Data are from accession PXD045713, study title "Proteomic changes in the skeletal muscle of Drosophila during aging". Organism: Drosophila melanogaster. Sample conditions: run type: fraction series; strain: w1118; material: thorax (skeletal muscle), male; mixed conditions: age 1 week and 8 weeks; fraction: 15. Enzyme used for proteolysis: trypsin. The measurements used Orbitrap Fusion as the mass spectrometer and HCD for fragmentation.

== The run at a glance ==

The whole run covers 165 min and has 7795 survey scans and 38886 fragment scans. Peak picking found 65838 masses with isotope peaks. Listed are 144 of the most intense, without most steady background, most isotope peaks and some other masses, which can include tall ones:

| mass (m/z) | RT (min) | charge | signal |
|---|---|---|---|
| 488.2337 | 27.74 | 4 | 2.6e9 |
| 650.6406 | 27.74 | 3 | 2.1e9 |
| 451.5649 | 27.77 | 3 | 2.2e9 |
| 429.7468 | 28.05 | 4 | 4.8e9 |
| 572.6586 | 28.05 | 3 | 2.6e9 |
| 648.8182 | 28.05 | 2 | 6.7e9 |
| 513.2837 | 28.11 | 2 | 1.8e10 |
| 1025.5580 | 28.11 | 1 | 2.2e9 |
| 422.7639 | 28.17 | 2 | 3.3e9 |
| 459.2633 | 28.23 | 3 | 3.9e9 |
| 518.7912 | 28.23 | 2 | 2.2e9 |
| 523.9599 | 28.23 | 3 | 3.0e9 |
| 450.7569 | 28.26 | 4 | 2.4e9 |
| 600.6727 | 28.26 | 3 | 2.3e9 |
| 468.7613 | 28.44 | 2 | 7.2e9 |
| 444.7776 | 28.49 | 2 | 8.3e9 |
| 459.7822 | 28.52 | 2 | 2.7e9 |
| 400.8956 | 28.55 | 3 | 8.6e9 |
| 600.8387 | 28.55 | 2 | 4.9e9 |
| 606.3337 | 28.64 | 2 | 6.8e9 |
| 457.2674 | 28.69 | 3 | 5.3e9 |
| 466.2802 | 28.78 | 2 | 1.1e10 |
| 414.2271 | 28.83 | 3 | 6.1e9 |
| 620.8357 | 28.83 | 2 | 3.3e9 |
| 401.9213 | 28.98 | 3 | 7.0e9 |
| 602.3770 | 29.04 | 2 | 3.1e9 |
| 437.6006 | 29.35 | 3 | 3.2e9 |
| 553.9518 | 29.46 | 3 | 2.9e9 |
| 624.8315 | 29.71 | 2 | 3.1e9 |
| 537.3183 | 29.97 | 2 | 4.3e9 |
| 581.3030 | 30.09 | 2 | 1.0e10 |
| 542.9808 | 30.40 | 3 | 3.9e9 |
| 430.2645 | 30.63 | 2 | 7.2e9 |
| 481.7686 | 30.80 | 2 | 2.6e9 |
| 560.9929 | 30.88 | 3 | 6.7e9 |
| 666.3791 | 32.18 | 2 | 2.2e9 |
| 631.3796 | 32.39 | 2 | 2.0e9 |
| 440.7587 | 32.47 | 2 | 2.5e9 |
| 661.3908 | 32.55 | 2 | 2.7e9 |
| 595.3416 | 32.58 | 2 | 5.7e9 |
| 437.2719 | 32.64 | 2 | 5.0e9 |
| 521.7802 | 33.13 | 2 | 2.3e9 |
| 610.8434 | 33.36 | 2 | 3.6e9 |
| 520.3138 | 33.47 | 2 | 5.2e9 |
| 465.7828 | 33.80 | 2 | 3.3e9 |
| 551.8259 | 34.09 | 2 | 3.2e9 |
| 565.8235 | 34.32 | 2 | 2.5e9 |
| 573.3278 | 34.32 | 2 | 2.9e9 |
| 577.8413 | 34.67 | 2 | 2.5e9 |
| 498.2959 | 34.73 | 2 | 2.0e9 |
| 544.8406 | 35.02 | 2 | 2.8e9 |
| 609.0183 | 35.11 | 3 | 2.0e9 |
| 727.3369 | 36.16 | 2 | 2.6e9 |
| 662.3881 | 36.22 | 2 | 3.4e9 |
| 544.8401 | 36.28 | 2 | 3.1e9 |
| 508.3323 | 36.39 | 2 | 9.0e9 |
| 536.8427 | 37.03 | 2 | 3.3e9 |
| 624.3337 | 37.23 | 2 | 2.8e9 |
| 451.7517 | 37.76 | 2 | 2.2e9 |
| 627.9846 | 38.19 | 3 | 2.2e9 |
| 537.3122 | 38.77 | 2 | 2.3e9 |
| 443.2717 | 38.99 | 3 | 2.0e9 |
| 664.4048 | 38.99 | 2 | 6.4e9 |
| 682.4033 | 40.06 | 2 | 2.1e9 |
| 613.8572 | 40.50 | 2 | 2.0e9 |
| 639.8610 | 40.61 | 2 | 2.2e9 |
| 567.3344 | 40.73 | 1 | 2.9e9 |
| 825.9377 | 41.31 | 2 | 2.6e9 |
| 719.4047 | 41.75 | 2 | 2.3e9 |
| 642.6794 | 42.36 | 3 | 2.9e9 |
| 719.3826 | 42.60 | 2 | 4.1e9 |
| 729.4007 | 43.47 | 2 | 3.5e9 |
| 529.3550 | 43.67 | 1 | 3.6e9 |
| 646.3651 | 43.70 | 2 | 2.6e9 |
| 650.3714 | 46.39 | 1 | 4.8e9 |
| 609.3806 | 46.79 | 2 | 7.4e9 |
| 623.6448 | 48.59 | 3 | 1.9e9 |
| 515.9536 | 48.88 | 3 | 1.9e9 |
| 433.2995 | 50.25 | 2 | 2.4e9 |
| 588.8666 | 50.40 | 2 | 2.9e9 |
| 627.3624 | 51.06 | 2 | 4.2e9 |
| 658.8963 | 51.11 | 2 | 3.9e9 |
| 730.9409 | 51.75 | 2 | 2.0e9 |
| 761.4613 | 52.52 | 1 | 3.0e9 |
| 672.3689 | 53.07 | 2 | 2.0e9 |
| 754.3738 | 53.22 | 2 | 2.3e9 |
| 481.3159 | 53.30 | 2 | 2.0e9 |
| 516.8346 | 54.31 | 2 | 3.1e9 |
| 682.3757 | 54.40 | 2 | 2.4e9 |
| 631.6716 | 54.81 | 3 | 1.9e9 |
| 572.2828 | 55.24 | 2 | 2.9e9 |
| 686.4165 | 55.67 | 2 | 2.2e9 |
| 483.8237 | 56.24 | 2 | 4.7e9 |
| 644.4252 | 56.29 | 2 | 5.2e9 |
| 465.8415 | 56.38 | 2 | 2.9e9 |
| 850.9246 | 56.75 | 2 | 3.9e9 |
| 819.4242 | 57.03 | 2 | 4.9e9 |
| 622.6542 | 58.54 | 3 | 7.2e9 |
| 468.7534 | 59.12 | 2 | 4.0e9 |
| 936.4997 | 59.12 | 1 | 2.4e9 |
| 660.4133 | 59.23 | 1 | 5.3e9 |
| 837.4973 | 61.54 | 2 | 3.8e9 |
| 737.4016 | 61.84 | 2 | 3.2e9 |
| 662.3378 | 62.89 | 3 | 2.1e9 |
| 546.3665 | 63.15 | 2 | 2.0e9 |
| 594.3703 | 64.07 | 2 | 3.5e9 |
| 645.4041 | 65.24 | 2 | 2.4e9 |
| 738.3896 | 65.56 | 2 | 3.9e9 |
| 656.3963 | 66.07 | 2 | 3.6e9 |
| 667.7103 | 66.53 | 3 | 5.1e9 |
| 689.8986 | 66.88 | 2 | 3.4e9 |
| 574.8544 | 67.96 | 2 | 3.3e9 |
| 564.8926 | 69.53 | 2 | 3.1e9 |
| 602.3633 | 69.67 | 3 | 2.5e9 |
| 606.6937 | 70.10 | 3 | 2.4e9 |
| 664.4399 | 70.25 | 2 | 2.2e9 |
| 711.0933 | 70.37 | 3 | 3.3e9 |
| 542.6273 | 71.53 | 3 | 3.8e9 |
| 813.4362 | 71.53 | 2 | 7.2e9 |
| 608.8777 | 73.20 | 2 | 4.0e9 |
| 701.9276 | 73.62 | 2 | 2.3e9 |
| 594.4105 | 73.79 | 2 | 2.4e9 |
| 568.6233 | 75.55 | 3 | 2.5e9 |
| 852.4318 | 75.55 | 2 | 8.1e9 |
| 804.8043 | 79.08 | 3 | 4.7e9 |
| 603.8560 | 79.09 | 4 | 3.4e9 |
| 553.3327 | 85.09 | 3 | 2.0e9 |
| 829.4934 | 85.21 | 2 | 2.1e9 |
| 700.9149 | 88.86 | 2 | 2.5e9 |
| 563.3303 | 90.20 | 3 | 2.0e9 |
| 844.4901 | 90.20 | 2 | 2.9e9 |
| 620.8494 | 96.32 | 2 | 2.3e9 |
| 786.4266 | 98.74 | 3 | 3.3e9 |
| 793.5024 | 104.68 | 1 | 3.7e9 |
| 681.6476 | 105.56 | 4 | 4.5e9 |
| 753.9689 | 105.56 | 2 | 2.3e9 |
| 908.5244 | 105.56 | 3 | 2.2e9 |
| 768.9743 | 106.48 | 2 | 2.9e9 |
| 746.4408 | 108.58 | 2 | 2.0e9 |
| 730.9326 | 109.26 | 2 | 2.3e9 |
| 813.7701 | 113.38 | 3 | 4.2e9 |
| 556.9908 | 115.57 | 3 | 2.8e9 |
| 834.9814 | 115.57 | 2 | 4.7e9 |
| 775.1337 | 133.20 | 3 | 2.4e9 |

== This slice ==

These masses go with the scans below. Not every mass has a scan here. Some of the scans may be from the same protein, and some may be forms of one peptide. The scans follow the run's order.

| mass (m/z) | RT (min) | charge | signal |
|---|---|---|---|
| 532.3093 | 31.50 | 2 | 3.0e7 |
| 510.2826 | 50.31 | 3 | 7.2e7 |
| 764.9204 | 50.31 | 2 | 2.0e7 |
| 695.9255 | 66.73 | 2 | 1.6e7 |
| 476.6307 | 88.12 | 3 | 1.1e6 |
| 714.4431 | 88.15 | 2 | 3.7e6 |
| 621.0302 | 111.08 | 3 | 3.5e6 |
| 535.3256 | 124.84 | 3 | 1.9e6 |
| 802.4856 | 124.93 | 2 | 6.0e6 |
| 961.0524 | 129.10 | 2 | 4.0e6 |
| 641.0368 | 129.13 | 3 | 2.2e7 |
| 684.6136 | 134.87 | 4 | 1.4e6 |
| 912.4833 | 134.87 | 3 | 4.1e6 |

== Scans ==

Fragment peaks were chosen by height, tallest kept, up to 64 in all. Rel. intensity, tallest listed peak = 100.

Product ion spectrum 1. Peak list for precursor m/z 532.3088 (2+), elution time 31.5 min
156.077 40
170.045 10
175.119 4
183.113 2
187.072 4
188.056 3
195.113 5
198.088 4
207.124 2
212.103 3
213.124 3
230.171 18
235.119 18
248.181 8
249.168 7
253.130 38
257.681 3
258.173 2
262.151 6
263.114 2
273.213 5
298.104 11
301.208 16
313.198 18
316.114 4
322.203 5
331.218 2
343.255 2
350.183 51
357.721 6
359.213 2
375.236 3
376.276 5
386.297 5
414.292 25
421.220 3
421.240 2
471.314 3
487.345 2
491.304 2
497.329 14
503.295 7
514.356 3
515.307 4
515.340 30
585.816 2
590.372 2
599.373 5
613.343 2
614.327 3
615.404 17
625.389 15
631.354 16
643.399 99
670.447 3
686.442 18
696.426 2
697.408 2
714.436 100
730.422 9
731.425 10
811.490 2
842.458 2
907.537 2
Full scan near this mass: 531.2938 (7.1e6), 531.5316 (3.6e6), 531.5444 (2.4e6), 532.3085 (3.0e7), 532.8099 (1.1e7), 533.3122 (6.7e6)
What each peak is: 156.077: y(1) +H | 253.130: y(2) +P | 350.183: y(3) +P | 421.220: y(4) +A | 301.208: b(1) +(+229.16)-A | 414.292: b(2) +I | 515.340: b(3) +T | 643.399: b(4) +Q | 714.436: b(5) +A | 811.490: b(6) +P | 235.119: y(2)-H2O | 497.329: b(3)-H2O | 625.389: b(4)-H2O | 696.426: b(5)-H2O | 697.408: b(5)-NH3 | 273.213: a(1) | 386.297: a(2) | 487.345: a(3) | 615.404: a(4) | 686.442: a(5) | 195.113: int PP | 230.171: cleaved tag
Peptide call: (+229.16)-AITQAPPH
Conf.: 99%
Close rivals: -
Source protein: Synaptobrevin (Syb, P18489)

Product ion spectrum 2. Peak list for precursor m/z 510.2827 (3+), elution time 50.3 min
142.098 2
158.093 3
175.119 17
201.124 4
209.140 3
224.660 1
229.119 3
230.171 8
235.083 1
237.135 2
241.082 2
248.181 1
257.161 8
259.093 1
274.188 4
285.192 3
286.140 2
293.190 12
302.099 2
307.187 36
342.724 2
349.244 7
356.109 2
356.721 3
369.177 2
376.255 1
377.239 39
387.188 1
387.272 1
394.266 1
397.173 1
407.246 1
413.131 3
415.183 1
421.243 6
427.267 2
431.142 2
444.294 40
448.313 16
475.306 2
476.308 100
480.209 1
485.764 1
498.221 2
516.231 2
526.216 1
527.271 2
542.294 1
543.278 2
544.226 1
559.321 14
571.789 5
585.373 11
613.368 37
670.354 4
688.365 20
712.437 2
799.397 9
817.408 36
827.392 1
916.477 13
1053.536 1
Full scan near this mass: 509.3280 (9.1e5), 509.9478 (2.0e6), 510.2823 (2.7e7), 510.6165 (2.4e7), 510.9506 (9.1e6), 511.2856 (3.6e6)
What each peak is: 175.119: y(1) +R | 274.188: y(2) +V | 387.272: y(3) +I | 444.294: y(4) +G | 559.321: y(5) +D | 688.365: y(6) +E | 817.408: y(7) +E | 916.477: y(8) +V | 1053.536: y(9) +H | 527.271: y(9)(2+) | 377.239: b(1) +(+229.16)-F | 476.308: b(2) +V | 613.368: b(3) +H | 307.187: b(3)(2+) | 712.437: b(4) +V | 356.721: b(4)(2+) | 421.243: b(5)(2+) +E | 485.764: b(6)(2+) +E | 543.278: b(7)(2+) +D | 571.789: b(8)(2+) +G | 158.093: y(1)-NH3 | 257.161: y(2)-NH3 | 427.267: y(4)-NH3 | 542.294: y(5)-NH3 | 670.354: y(6)-H2O | 799.397: y(7)-H2O | 349.244: a(1) | 448.313: a(2) | 585.373: a(3) | 201.124: int VE-CO | 209.140: int VH-CO | 229.119: int VE | 237.135: int VH | 241.082: int EE-H2O | 259.093: int EE | 286.140: int DGI | 302.099: int EDG | 415.183: int EDGI | 431.142: int EEDG | 230.171: cleaved tag
Peptide call: (+229.16)-FVHVEEDGIVR
Conf.: 99%
Close rivals: -
Source protein: LD23292p (Mcr, Q9VLT3)

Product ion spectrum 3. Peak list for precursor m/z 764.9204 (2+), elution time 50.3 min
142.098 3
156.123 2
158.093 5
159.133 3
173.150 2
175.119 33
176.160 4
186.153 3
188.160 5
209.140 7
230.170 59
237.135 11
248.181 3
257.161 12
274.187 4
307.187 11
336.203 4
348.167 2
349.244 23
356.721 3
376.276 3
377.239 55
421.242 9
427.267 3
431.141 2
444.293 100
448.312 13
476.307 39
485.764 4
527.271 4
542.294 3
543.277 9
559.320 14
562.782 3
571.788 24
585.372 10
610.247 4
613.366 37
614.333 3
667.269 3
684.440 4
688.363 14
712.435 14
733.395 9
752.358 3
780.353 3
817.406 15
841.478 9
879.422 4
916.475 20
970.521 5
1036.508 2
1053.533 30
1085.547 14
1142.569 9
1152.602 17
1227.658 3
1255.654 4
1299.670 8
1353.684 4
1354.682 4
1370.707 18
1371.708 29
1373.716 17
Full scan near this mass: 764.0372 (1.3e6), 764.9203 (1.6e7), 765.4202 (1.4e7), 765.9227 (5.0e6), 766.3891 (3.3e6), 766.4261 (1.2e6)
Same neutral mass as scan 2, in a different charge state and at about the same time. Recurring here: scan 2's y(2), y(4), y(5), y(6), y(7), y(8), y(9) and y(9)(2+).
What each peak is: 175.119: y(1) +R | 274.187: y(2) +V | 444.293: y(4) +GI | 559.320: y(5) +D | 688.363: y(6) +E | 817.406: y(7) +E | 916.475: y(8) +V | 1053.533: y(9) +H | 527.271: y(9)(2+) | 1152.602: y(10) +V | 377.239: b(1) +(+229.16)-F | 476.307: b(2) +V | 613.366: b(3) +H | 712.435: b(4) +V | 841.478: b(5) +E | 421.242: b(5)(2+) | 970.521: b(6) +E | 485.764: b(6)(2+) | 1085.547: b(7) +D | 543.277: b(7)(2+) | 1142.569: b(8) +G | 571.788: b(8)(2+) | 1255.654: b(9) +I | 158.093: y(1)-NH3 | 257.161: y(2)-NH3 | 427.267: y(4)-NH3 | 542.294: y(5)-NH3 | 1036.508: y(9)-NH3 | 562.782: b(8)-H2O(2+) | 349.244: a(1) | 448.312: a(2) | 585.372: a(3) | 684.440: a(4) | 1227.658: a(9) | 209.140: int VH-CO | 237.135: int VH | 336.203: int VHV | 431.141: int EEDG | 230.170: cleaved tag
Peptide call: (+229.16)-FVHVEEDGIVR
Conf.: 99%
Close rivals: -
Source protein: LD23292p (Mcr, Q9VLT3)

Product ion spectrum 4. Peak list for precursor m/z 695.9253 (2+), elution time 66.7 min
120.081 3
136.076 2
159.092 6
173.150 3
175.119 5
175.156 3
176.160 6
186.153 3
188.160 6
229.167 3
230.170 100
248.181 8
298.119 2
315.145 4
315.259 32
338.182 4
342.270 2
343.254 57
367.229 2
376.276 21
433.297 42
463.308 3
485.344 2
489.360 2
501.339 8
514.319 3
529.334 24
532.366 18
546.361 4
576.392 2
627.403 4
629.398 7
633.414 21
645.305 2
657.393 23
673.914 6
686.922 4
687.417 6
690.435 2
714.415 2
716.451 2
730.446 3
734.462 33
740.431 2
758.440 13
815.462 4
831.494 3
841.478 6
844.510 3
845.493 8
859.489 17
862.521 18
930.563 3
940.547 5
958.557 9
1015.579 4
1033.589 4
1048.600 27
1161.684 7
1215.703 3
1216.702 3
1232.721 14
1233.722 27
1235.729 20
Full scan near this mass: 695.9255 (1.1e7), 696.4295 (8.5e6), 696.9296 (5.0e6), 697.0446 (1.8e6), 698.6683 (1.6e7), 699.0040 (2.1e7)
What each peak is: 376.276: y(1) +K(+229.16) | 433.297: y(2) +G | 532.366: y(3) +V | 633.414: y(4) +T | 734.462: y(5) +T | 862.521: y(6) +Q | 1048.600: y(7) +W | 343.254: b(1) +(+229.16)-L | 529.334: b(2) +W | 657.393: b(3) +Q | 758.440: b(4) +T | 859.489: b(5) +T | 958.557: b(6) +V | 1015.579: b(7) +G | 716.451: y(5)-H2O | 844.510: y(6)-H2O | 845.493: y(6)-NH3 | 740.431: b(4)-H2O | 841.478: b(5)-H2O | 940.547: b(6)-H2O | 315.259: a(1) | 501.339: a(2) | 629.398: a(3) | 730.446: a(4) | 831.494: a(5) | 930.563: a(6) | 686.922: precursor-H2O(2+) | 687.417: precursor-NH3(2+) | 315.145: int WQ | 159.092: imm(W) | 230.170: cleaved tag
Peptide call: (+229.16)-LWQTTVGK(+229.16)
Conf.: 99%
Close rivals: -
Source protein: Serine-threonine kinase receptor-associated protein (wmd, Q9W1N4)

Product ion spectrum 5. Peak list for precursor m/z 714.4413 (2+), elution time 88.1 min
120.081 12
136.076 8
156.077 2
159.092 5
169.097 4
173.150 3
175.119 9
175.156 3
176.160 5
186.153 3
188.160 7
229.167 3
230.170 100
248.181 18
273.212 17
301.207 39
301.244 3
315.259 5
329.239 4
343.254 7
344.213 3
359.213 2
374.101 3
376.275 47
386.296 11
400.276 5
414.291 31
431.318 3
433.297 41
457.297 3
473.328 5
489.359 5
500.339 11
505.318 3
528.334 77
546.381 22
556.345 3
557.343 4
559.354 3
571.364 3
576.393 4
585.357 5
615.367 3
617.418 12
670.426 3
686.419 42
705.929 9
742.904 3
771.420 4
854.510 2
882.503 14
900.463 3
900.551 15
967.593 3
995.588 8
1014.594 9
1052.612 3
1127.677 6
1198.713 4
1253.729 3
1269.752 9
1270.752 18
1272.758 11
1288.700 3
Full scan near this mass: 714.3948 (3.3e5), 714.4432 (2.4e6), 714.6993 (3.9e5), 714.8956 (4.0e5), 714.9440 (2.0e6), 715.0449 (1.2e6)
What each peak is: 376.275: y(1) +K(+229.16) | 433.297: y(2) +G | 546.381: y(3) +I | 617.418: y(4) +A | 900.551: y(6) +WP | 1014.594: y(7) +N | 1127.677: y(8) +L | 301.207: b(1) +(+229.16)-A | 414.291: b(2) +L | 528.334: b(3) +N | 882.503: b(6) +WPA | 995.588: b(7) +I | 1052.612: b(8) +G | 273.212: a(1) | 386.296: a(2) | 500.339: a(3) | 854.510: a(6) | 967.593: a(7) | 705.929: precursor-NH3(2+) | 169.097: int PA | 159.092: imm(W) | 230.170: cleaved tag
Peptide call: (+229.16)-ALNWPAIGK(+229.16)
Conf.: 99%
Close rivals: -
Source protein: Bifunctional peptidase and (3S)-lysyl hydroxylase JMJD7 (JMJD7, Q9VU77)

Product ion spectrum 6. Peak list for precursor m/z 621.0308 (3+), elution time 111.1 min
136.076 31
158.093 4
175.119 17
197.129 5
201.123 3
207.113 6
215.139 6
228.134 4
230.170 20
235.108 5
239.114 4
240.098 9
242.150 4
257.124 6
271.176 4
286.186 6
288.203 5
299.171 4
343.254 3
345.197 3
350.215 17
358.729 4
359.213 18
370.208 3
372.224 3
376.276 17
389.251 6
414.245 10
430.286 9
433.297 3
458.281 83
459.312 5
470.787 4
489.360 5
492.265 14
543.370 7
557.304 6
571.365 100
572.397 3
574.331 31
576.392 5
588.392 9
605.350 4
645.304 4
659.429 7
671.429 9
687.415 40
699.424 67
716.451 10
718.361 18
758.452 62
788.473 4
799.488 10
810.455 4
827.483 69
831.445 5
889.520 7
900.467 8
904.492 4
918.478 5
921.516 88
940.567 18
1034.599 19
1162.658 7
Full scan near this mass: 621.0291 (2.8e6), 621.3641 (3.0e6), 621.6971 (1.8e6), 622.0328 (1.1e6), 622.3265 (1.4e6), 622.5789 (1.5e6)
What each peak is: 175.119: y(1) +R | 288.203: y(2) +L | 389.251: y(3) +T | 574.331: y(5) +NA | 687.415: y(6) +L | 758.452: y(7) +A | 921.516: y(8) +Y | 1034.599: y(9) +L | 1162.658: y(10) +Q | 359.213: b(1) +(+229.16)-E | 458.281: b(2) +V | 571.365: b(3) +I | 699.424: b(4) +Q | 827.483: b(5) +Q | 940.567: b(6) +L | 158.093: y(1)-NH3 | 271.176: y(2)-NH3 | 372.224: y(3)-NH3 | 557.304: y(5)-NH3 | 904.492: y(8)-NH3 | 810.455: b(5)-NH3 | 430.286: a(2) | 543.370: a(3) | 671.429: a(4) | 799.488: a(5) | 197.129: int TL-H2O | 207.113: int YA-CO | 215.139: int TL | 228.134: int LN | 235.108: int YA | 242.150: int IQ | 257.124: int QQ | 299.171: int ALN | 370.208: int IQQ | 136.076: imm(Y) | 230.170: cleaved tag
Peptide call: (+229.16)-EVIQQLYALNATLR
Conf.: 99%
Close rivals: -
Source protein: Nuclear pore complex protein Nup107 (Nup107, Q9V466)

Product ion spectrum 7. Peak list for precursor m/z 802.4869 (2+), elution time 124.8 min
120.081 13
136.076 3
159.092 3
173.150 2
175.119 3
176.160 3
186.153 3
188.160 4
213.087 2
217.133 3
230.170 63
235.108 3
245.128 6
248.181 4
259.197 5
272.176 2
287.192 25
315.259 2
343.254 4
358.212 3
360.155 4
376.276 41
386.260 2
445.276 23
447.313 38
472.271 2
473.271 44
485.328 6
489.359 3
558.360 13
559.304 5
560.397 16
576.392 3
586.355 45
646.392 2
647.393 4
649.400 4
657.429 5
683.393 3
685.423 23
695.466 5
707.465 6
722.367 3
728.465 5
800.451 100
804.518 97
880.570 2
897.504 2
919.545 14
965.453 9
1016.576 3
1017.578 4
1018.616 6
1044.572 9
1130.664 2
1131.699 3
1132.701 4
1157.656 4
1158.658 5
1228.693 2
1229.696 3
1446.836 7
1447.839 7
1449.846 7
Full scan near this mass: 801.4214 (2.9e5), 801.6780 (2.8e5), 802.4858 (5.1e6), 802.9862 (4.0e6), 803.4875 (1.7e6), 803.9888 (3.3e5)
What each peak is: 376.276: y(1) +K(+229.16) | 447.313: y(2) +A | 560.397: y(3) +I | 707.465: y(4) +F | 804.518: y(5) +P | 919.545: y(6) +D | 1018.616: y(7) +V | 1131.699: y(8) +L | 287.192: b(1) +(+229.16)-G | 473.271: b(2) +W | 586.355: b(3) +L | 685.423: b(4) +V | 800.451: b(5) +D | 897.504: b(6) +P | 1044.572: b(7) +F | 1157.656: b(8) +I | 1228.693: b(9) +A | 259.197: a(1) | 445.276: a(2) | 558.360: a(3) | 657.429: a(4) | 1016.576: a(7) | 213.087: int DP | 217.133: int PF-CO | 245.128: int PF | 358.212: int PFI | 360.155: int DPF | 120.081: imm(F) | 159.092: imm(W) | 230.170: cleaved tag | 1017.578: a(7)+i | 1132.701: y(8)+i | 1158.658: b(8)+i | 1229.696: b(9)+i
Peptide call: (+229.16)-GWLVDPFIAK(+229.16)
Conf.: 99%
Close rivals: -
Source protein: Nuclear pore complex protein Nup107 (Nup107, Q9V466)

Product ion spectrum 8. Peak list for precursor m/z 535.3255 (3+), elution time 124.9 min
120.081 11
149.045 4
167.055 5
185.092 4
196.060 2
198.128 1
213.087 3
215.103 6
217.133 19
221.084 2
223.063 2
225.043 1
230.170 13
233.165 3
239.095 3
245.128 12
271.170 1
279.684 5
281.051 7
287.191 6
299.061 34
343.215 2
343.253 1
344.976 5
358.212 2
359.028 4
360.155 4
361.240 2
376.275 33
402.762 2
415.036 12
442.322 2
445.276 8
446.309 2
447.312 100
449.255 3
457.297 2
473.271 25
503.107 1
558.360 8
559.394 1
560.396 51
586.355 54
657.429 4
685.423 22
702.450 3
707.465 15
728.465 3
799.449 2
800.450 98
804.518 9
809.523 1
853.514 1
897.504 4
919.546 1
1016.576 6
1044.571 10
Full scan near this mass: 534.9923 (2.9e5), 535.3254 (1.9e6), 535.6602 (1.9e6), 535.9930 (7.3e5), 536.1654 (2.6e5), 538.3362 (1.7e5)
Same neutral mass as scan 7, at another charge and at about the same time. The peaks in common include scan 7's b(6), b(7), y(1), y(2), y(3), y(4), y(5) and y(6).
What each peak is: 376.275: y(1) +K(+229.16) | 447.312: y(2) +A | 560.396: y(3) +I | 707.465: y(4) +F | 804.518: y(5) +P | 402.762: y(5)(2+) | 919.546: y(6) +D | 287.191: b(1) +(+229.16)-G | 473.271: b(2) +W | 586.355: b(3) +L | 685.423: b(4) +V | 800.450: b(5) +D | 897.504: b(6) +P | 1044.571: b(7) +F | 445.276: a(2) | 558.360: a(3) | 657.429: a(4) | 1016.576: a(7) | 185.092: int DP-CO | 213.087: int DP | 215.103: int VD | 217.133: int PF-CO | 245.128: int PF | 358.212: int PFI | 360.155: int DPF | 120.081: imm(F) | 230.170: cleaved tag
Peptide call: (+229.16)-GWLVDPFIAK(+229.16)
Conf.: 99%
Close rivals: -
Source protein: Nuclear pore complex protein Nup107 (Nup107, Q9V466)

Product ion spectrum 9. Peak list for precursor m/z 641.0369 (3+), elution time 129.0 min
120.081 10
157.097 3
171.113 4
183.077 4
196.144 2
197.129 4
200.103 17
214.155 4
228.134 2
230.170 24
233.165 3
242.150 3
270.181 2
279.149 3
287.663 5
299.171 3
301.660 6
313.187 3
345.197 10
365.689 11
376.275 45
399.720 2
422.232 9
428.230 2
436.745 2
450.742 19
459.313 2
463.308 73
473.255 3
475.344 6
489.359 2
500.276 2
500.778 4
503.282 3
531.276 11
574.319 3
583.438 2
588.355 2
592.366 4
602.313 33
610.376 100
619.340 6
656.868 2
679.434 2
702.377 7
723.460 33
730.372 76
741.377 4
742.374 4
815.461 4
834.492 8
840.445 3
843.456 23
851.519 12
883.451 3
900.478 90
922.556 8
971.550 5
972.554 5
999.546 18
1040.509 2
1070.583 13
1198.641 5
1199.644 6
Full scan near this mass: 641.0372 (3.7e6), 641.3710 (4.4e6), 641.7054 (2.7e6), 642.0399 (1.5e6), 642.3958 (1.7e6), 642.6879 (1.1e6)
What each peak is: 376.275: y(1) +K(+229.16) | 463.308: y(2) +S | 610.376: y(3) +F | 723.460: y(4) +L | 851.519: y(5) +Q | 922.556: y(6) +A | 345.197: b(1) +(+229.16)-D | 531.276: b(2) +W | 602.313: b(3) +A | 730.372: b(4) +Q | 843.456: b(5) +L | 900.478: b(6) +G | 999.546: b(7) +V | 1070.583: b(8) +A | 1198.641: b(9) +Q | 592.366: y(3)-H2O | 834.492: y(5)-NH3 | 883.451: b(6)-NH3 | 503.282: a(2) | 574.319: a(3) | 702.377: a(4) | 815.461: a(5) | 971.550: a(7) | 157.097: int GV | 171.113: int LG | 200.103: int AQ | 214.155: int QL-CO | 228.134: int GVA | 242.150: int QL | 270.181: int LGV | 299.171: int QLG | 313.187: int AQL | 120.081: imm(F) | 230.170: cleaved tag | 972.554: a(7)+i | 1199.644: b(9)+i
Peptide call: (+229.16)-DWAQLGVAQLFSK(+229.16)
Conf.: 99%
Close rivals: -
Source protein: phosphatidate phosphatase (Lpin, Q8SXP0)

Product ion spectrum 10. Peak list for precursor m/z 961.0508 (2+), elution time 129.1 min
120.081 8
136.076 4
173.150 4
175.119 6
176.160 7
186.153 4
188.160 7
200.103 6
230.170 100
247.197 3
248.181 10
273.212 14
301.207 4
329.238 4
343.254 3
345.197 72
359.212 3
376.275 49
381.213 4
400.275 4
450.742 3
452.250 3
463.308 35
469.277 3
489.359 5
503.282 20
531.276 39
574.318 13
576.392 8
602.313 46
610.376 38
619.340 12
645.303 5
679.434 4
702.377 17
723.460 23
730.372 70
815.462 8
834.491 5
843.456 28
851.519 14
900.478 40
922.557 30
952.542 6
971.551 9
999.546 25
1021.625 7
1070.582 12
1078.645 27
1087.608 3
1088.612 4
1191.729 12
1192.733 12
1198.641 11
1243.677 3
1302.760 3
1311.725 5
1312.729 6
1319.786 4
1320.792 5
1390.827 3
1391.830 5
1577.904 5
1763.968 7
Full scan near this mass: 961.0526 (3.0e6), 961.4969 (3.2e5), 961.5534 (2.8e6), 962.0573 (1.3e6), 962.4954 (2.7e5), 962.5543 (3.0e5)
Same neutral mass as scan 9, in a different charge state and at about the same time. The peaks in common include scan 9's b(8), b(9), y(1), y(2), y(3), y(4), y(5) and y(6).
What each peak is: 376.275: y(1) +K(+229.16) | 463.308: y(2) +S | 610.376: y(3) +F | 723.460: y(4) +L | 851.519: y(5) +Q | 922.557: y(6) +A | 1021.625: y(7) +V | 1078.645: y(8) +G | 1191.729: y(9) +L | 1319.786: y(10) +Q | 1390.827: y(11) +A | 345.197: b(1) +(+229.16)-D | 531.276: b(2) +W | 602.313: b(3) +A | 730.372: b(4) +Q | 843.456: b(5) +L | 900.478: b(6) +G | 999.546: b(7) +V | 1070.582: b(8) +A | 1198.641: b(9) +Q | 1311.725: b(10) +L | 834.491: y(5)-NH3 | 1302.760: y(10)-NH3 | 503.282: a(2) | 574.318: a(3) | 702.377: a(4) | 815.462: a(5) | 971.551: a(7) | 952.542: precursor-NH3(2+) | 200.103: int AQ | 120.081: imm(F) | 230.170: cleaved tag | 1192.733: y(9)+i | 1312.729: b(10)+i | 1320.792: y(10)+i | 1391.830: y(11)+i
Peptide call: (+229.16)-DWAQLGVAQLFSK(+229.16)
Conf.: 99%
Close rivals: -
Source protein: phosphatidate phosphatase (Lpin, Q8SXP0)

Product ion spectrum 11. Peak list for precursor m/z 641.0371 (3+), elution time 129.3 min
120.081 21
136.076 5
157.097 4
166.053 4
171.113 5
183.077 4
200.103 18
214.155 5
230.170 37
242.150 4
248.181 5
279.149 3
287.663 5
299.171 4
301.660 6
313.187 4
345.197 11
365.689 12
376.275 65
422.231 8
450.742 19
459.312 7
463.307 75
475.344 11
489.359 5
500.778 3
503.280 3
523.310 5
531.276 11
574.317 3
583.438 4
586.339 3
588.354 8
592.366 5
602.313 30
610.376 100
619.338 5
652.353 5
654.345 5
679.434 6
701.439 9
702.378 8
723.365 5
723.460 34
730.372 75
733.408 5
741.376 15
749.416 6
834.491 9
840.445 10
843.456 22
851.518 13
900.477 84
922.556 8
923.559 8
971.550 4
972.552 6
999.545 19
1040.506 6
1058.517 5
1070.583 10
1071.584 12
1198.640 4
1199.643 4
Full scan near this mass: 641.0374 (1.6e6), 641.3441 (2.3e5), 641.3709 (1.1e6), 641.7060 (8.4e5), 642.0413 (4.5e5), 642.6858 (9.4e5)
The same precursor as scan 9 and at about the same time. Recurring here: that scan's b(8), b(9), y(1), y(2), y(3), y(4), y(5) and y(6).
What each peak is: 376.275: y(1) +K(+229.16) | 463.307: y(2) +S | 610.376: y(3) +F | 723.460: y(4) +L | 851.518: y(5) +Q | 922.556: y(6) +A | 345.197: b(1) +(+229.16)-D | 531.276: b(2) +W | 602.313: b(3) +A | 730.372: b(4) +Q | 843.456: b(5) +L | 900.477: b(6) +G | 999.545: b(7) +V | 1070.583: b(8) +A | 1198.640: b(9) +Q | 592.366: y(3)-H2O | 834.491: y(5)-NH3 | 503.280: a(2) | 574.317: a(3) | 702.378: a(4) | 971.550: a(7) | 157.097: int GV | 171.113: int LG | 200.103: int AQ | 214.155: int QL-CO | 242.150: int QL | 299.171: int QLG | 313.187: int AQL | 120.081: imm(F) | 230.170: cleaved tag | 923.559: y(6)+i | 1071.584: b(8)+i | 1199.643: b(9)+i
Peptide call: (+229.16)-DWAQLGVAQLFSK(+229.16)
Conf.: 99%
Close rivals: -
Source protein: phosphatidate phosphatase (Lpin, Q8SXP0)

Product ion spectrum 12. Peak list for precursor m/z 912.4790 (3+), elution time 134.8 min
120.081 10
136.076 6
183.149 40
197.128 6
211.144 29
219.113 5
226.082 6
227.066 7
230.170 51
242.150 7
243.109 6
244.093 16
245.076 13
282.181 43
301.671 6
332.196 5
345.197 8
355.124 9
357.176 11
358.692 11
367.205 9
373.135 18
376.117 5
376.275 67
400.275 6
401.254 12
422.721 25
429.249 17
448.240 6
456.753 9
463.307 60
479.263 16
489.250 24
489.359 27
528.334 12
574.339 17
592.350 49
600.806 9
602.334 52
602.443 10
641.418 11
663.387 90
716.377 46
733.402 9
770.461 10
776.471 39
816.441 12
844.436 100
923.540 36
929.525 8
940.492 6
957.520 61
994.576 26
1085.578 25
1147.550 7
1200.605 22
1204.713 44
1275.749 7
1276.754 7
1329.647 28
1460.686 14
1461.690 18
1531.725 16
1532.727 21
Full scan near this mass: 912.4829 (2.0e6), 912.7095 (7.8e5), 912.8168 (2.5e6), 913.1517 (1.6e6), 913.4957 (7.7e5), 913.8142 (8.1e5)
What each peak is: 376.275: y(1) +K(+229.16) | 463.307: y(2) +S | 592.350: y(3) +E | 663.387: y(4) +A | 332.196: y(4)(2+) | 776.471: y(5) +I | 923.540: y(6) +F | 994.576: y(7) +A | 1204.713: y(9) +PI | 1275.749: y(10) +A | 345.197: b(1) +(+229.16)-D | 489.250: b(3) +SG | 602.334: b(4) +L | 716.377: b(5) +N | 844.436: b(6) +Q | 957.520: b(7) +L | 1085.578: b(8) +Q | 1200.605: b(9) +D | 1329.647: b(10) +E | 1460.686: b(11) +M | 1531.725: b(12) +A | 574.339: y(3)-H2O | 940.492: b(7)-NH3 | 816.441: a(6) | 929.525: a(7) | 183.149: int PI-CO | 211.144: int PI | 219.113: int AF | 227.066: int DE-H2O | 242.150: int QL | 243.109: int NQ | 244.093: int QD | 245.076: int DE | 282.181: int API | 355.124: int QDE-H2O | 357.176: int LQD | 373.135: int QDE | 376.117: int DEM | 429.249: int PIAF | 120.081: imm(F) | 230.170: cleaved tag | 1276.754: y(10)+i | 1461.690: b(11)+i | 1532.727: b(12)+i
Peptide call: (+229.16)-DSGLNQLQDEMAPIAFIAESK(+229.16)
Conf.: 99%
Close rivals: -
Source protein: Transient receptor potential cation channel protein painless (pain, Q9W0Y6)

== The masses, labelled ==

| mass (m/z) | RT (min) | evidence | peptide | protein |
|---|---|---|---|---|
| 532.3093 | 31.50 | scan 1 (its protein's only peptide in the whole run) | (+229.16)-AITQAPPH | Syb (rests on one peptide) |
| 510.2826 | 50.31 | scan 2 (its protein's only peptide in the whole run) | (+229.16)-FVHVEEDGIVR | Mcr (rests on one peptide) |
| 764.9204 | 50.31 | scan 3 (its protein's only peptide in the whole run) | (+229.16)-FVHVEEDGIVR | Mcr (rests on one peptide) |
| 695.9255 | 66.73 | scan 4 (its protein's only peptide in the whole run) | (+229.16)-LWQTTVGK(+229.16) | wmd (rests on one peptide) |
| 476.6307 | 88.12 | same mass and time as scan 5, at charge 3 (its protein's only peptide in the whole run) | (+229.16)-ALNWPAIGK(+229.16) | JMJD7 (rests on one peptide) |
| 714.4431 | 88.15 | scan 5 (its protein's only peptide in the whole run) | (+229.16)-ALNWPAIGK(+229.16) | JMJD7 (rests on one peptide) |
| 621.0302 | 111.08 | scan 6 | (+229.16)-EVIQQLYALNATLR | Nup107 |
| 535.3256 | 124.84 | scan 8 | (+229.16)-GWLVDPFIAK(+229.16) | Nup107 |
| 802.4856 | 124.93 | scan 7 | (+229.16)-GWLVDPFIAK(+229.16) | Nup107 |
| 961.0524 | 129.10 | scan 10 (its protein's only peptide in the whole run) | (+229.16)-DWAQLGVAQLFSK(+229.16) | Lpin (rests on one peptide) |
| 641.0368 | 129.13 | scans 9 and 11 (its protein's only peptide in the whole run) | (+229.16)-DWAQLGVAQLFSK(+229.16) | Lpin (rests on one peptide) |
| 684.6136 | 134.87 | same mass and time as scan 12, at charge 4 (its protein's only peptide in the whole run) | (+229.16)-DSGLNQLQDEMAPIAFIAESK(+229.16) | pain (rests on one peptide) |
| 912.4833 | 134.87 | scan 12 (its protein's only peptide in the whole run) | (+229.16)-DSGLNQLQDEMAPIAFIAESK(+229.16) | pain (rests on one peptide) |

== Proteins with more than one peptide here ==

- Scans 6, 7 and 8: 2 peptides of Nuclear pore complex protein Nup107 (Nup107, Q9V466). These scans cover residues 166-179 and 740-749 of its 845 residues.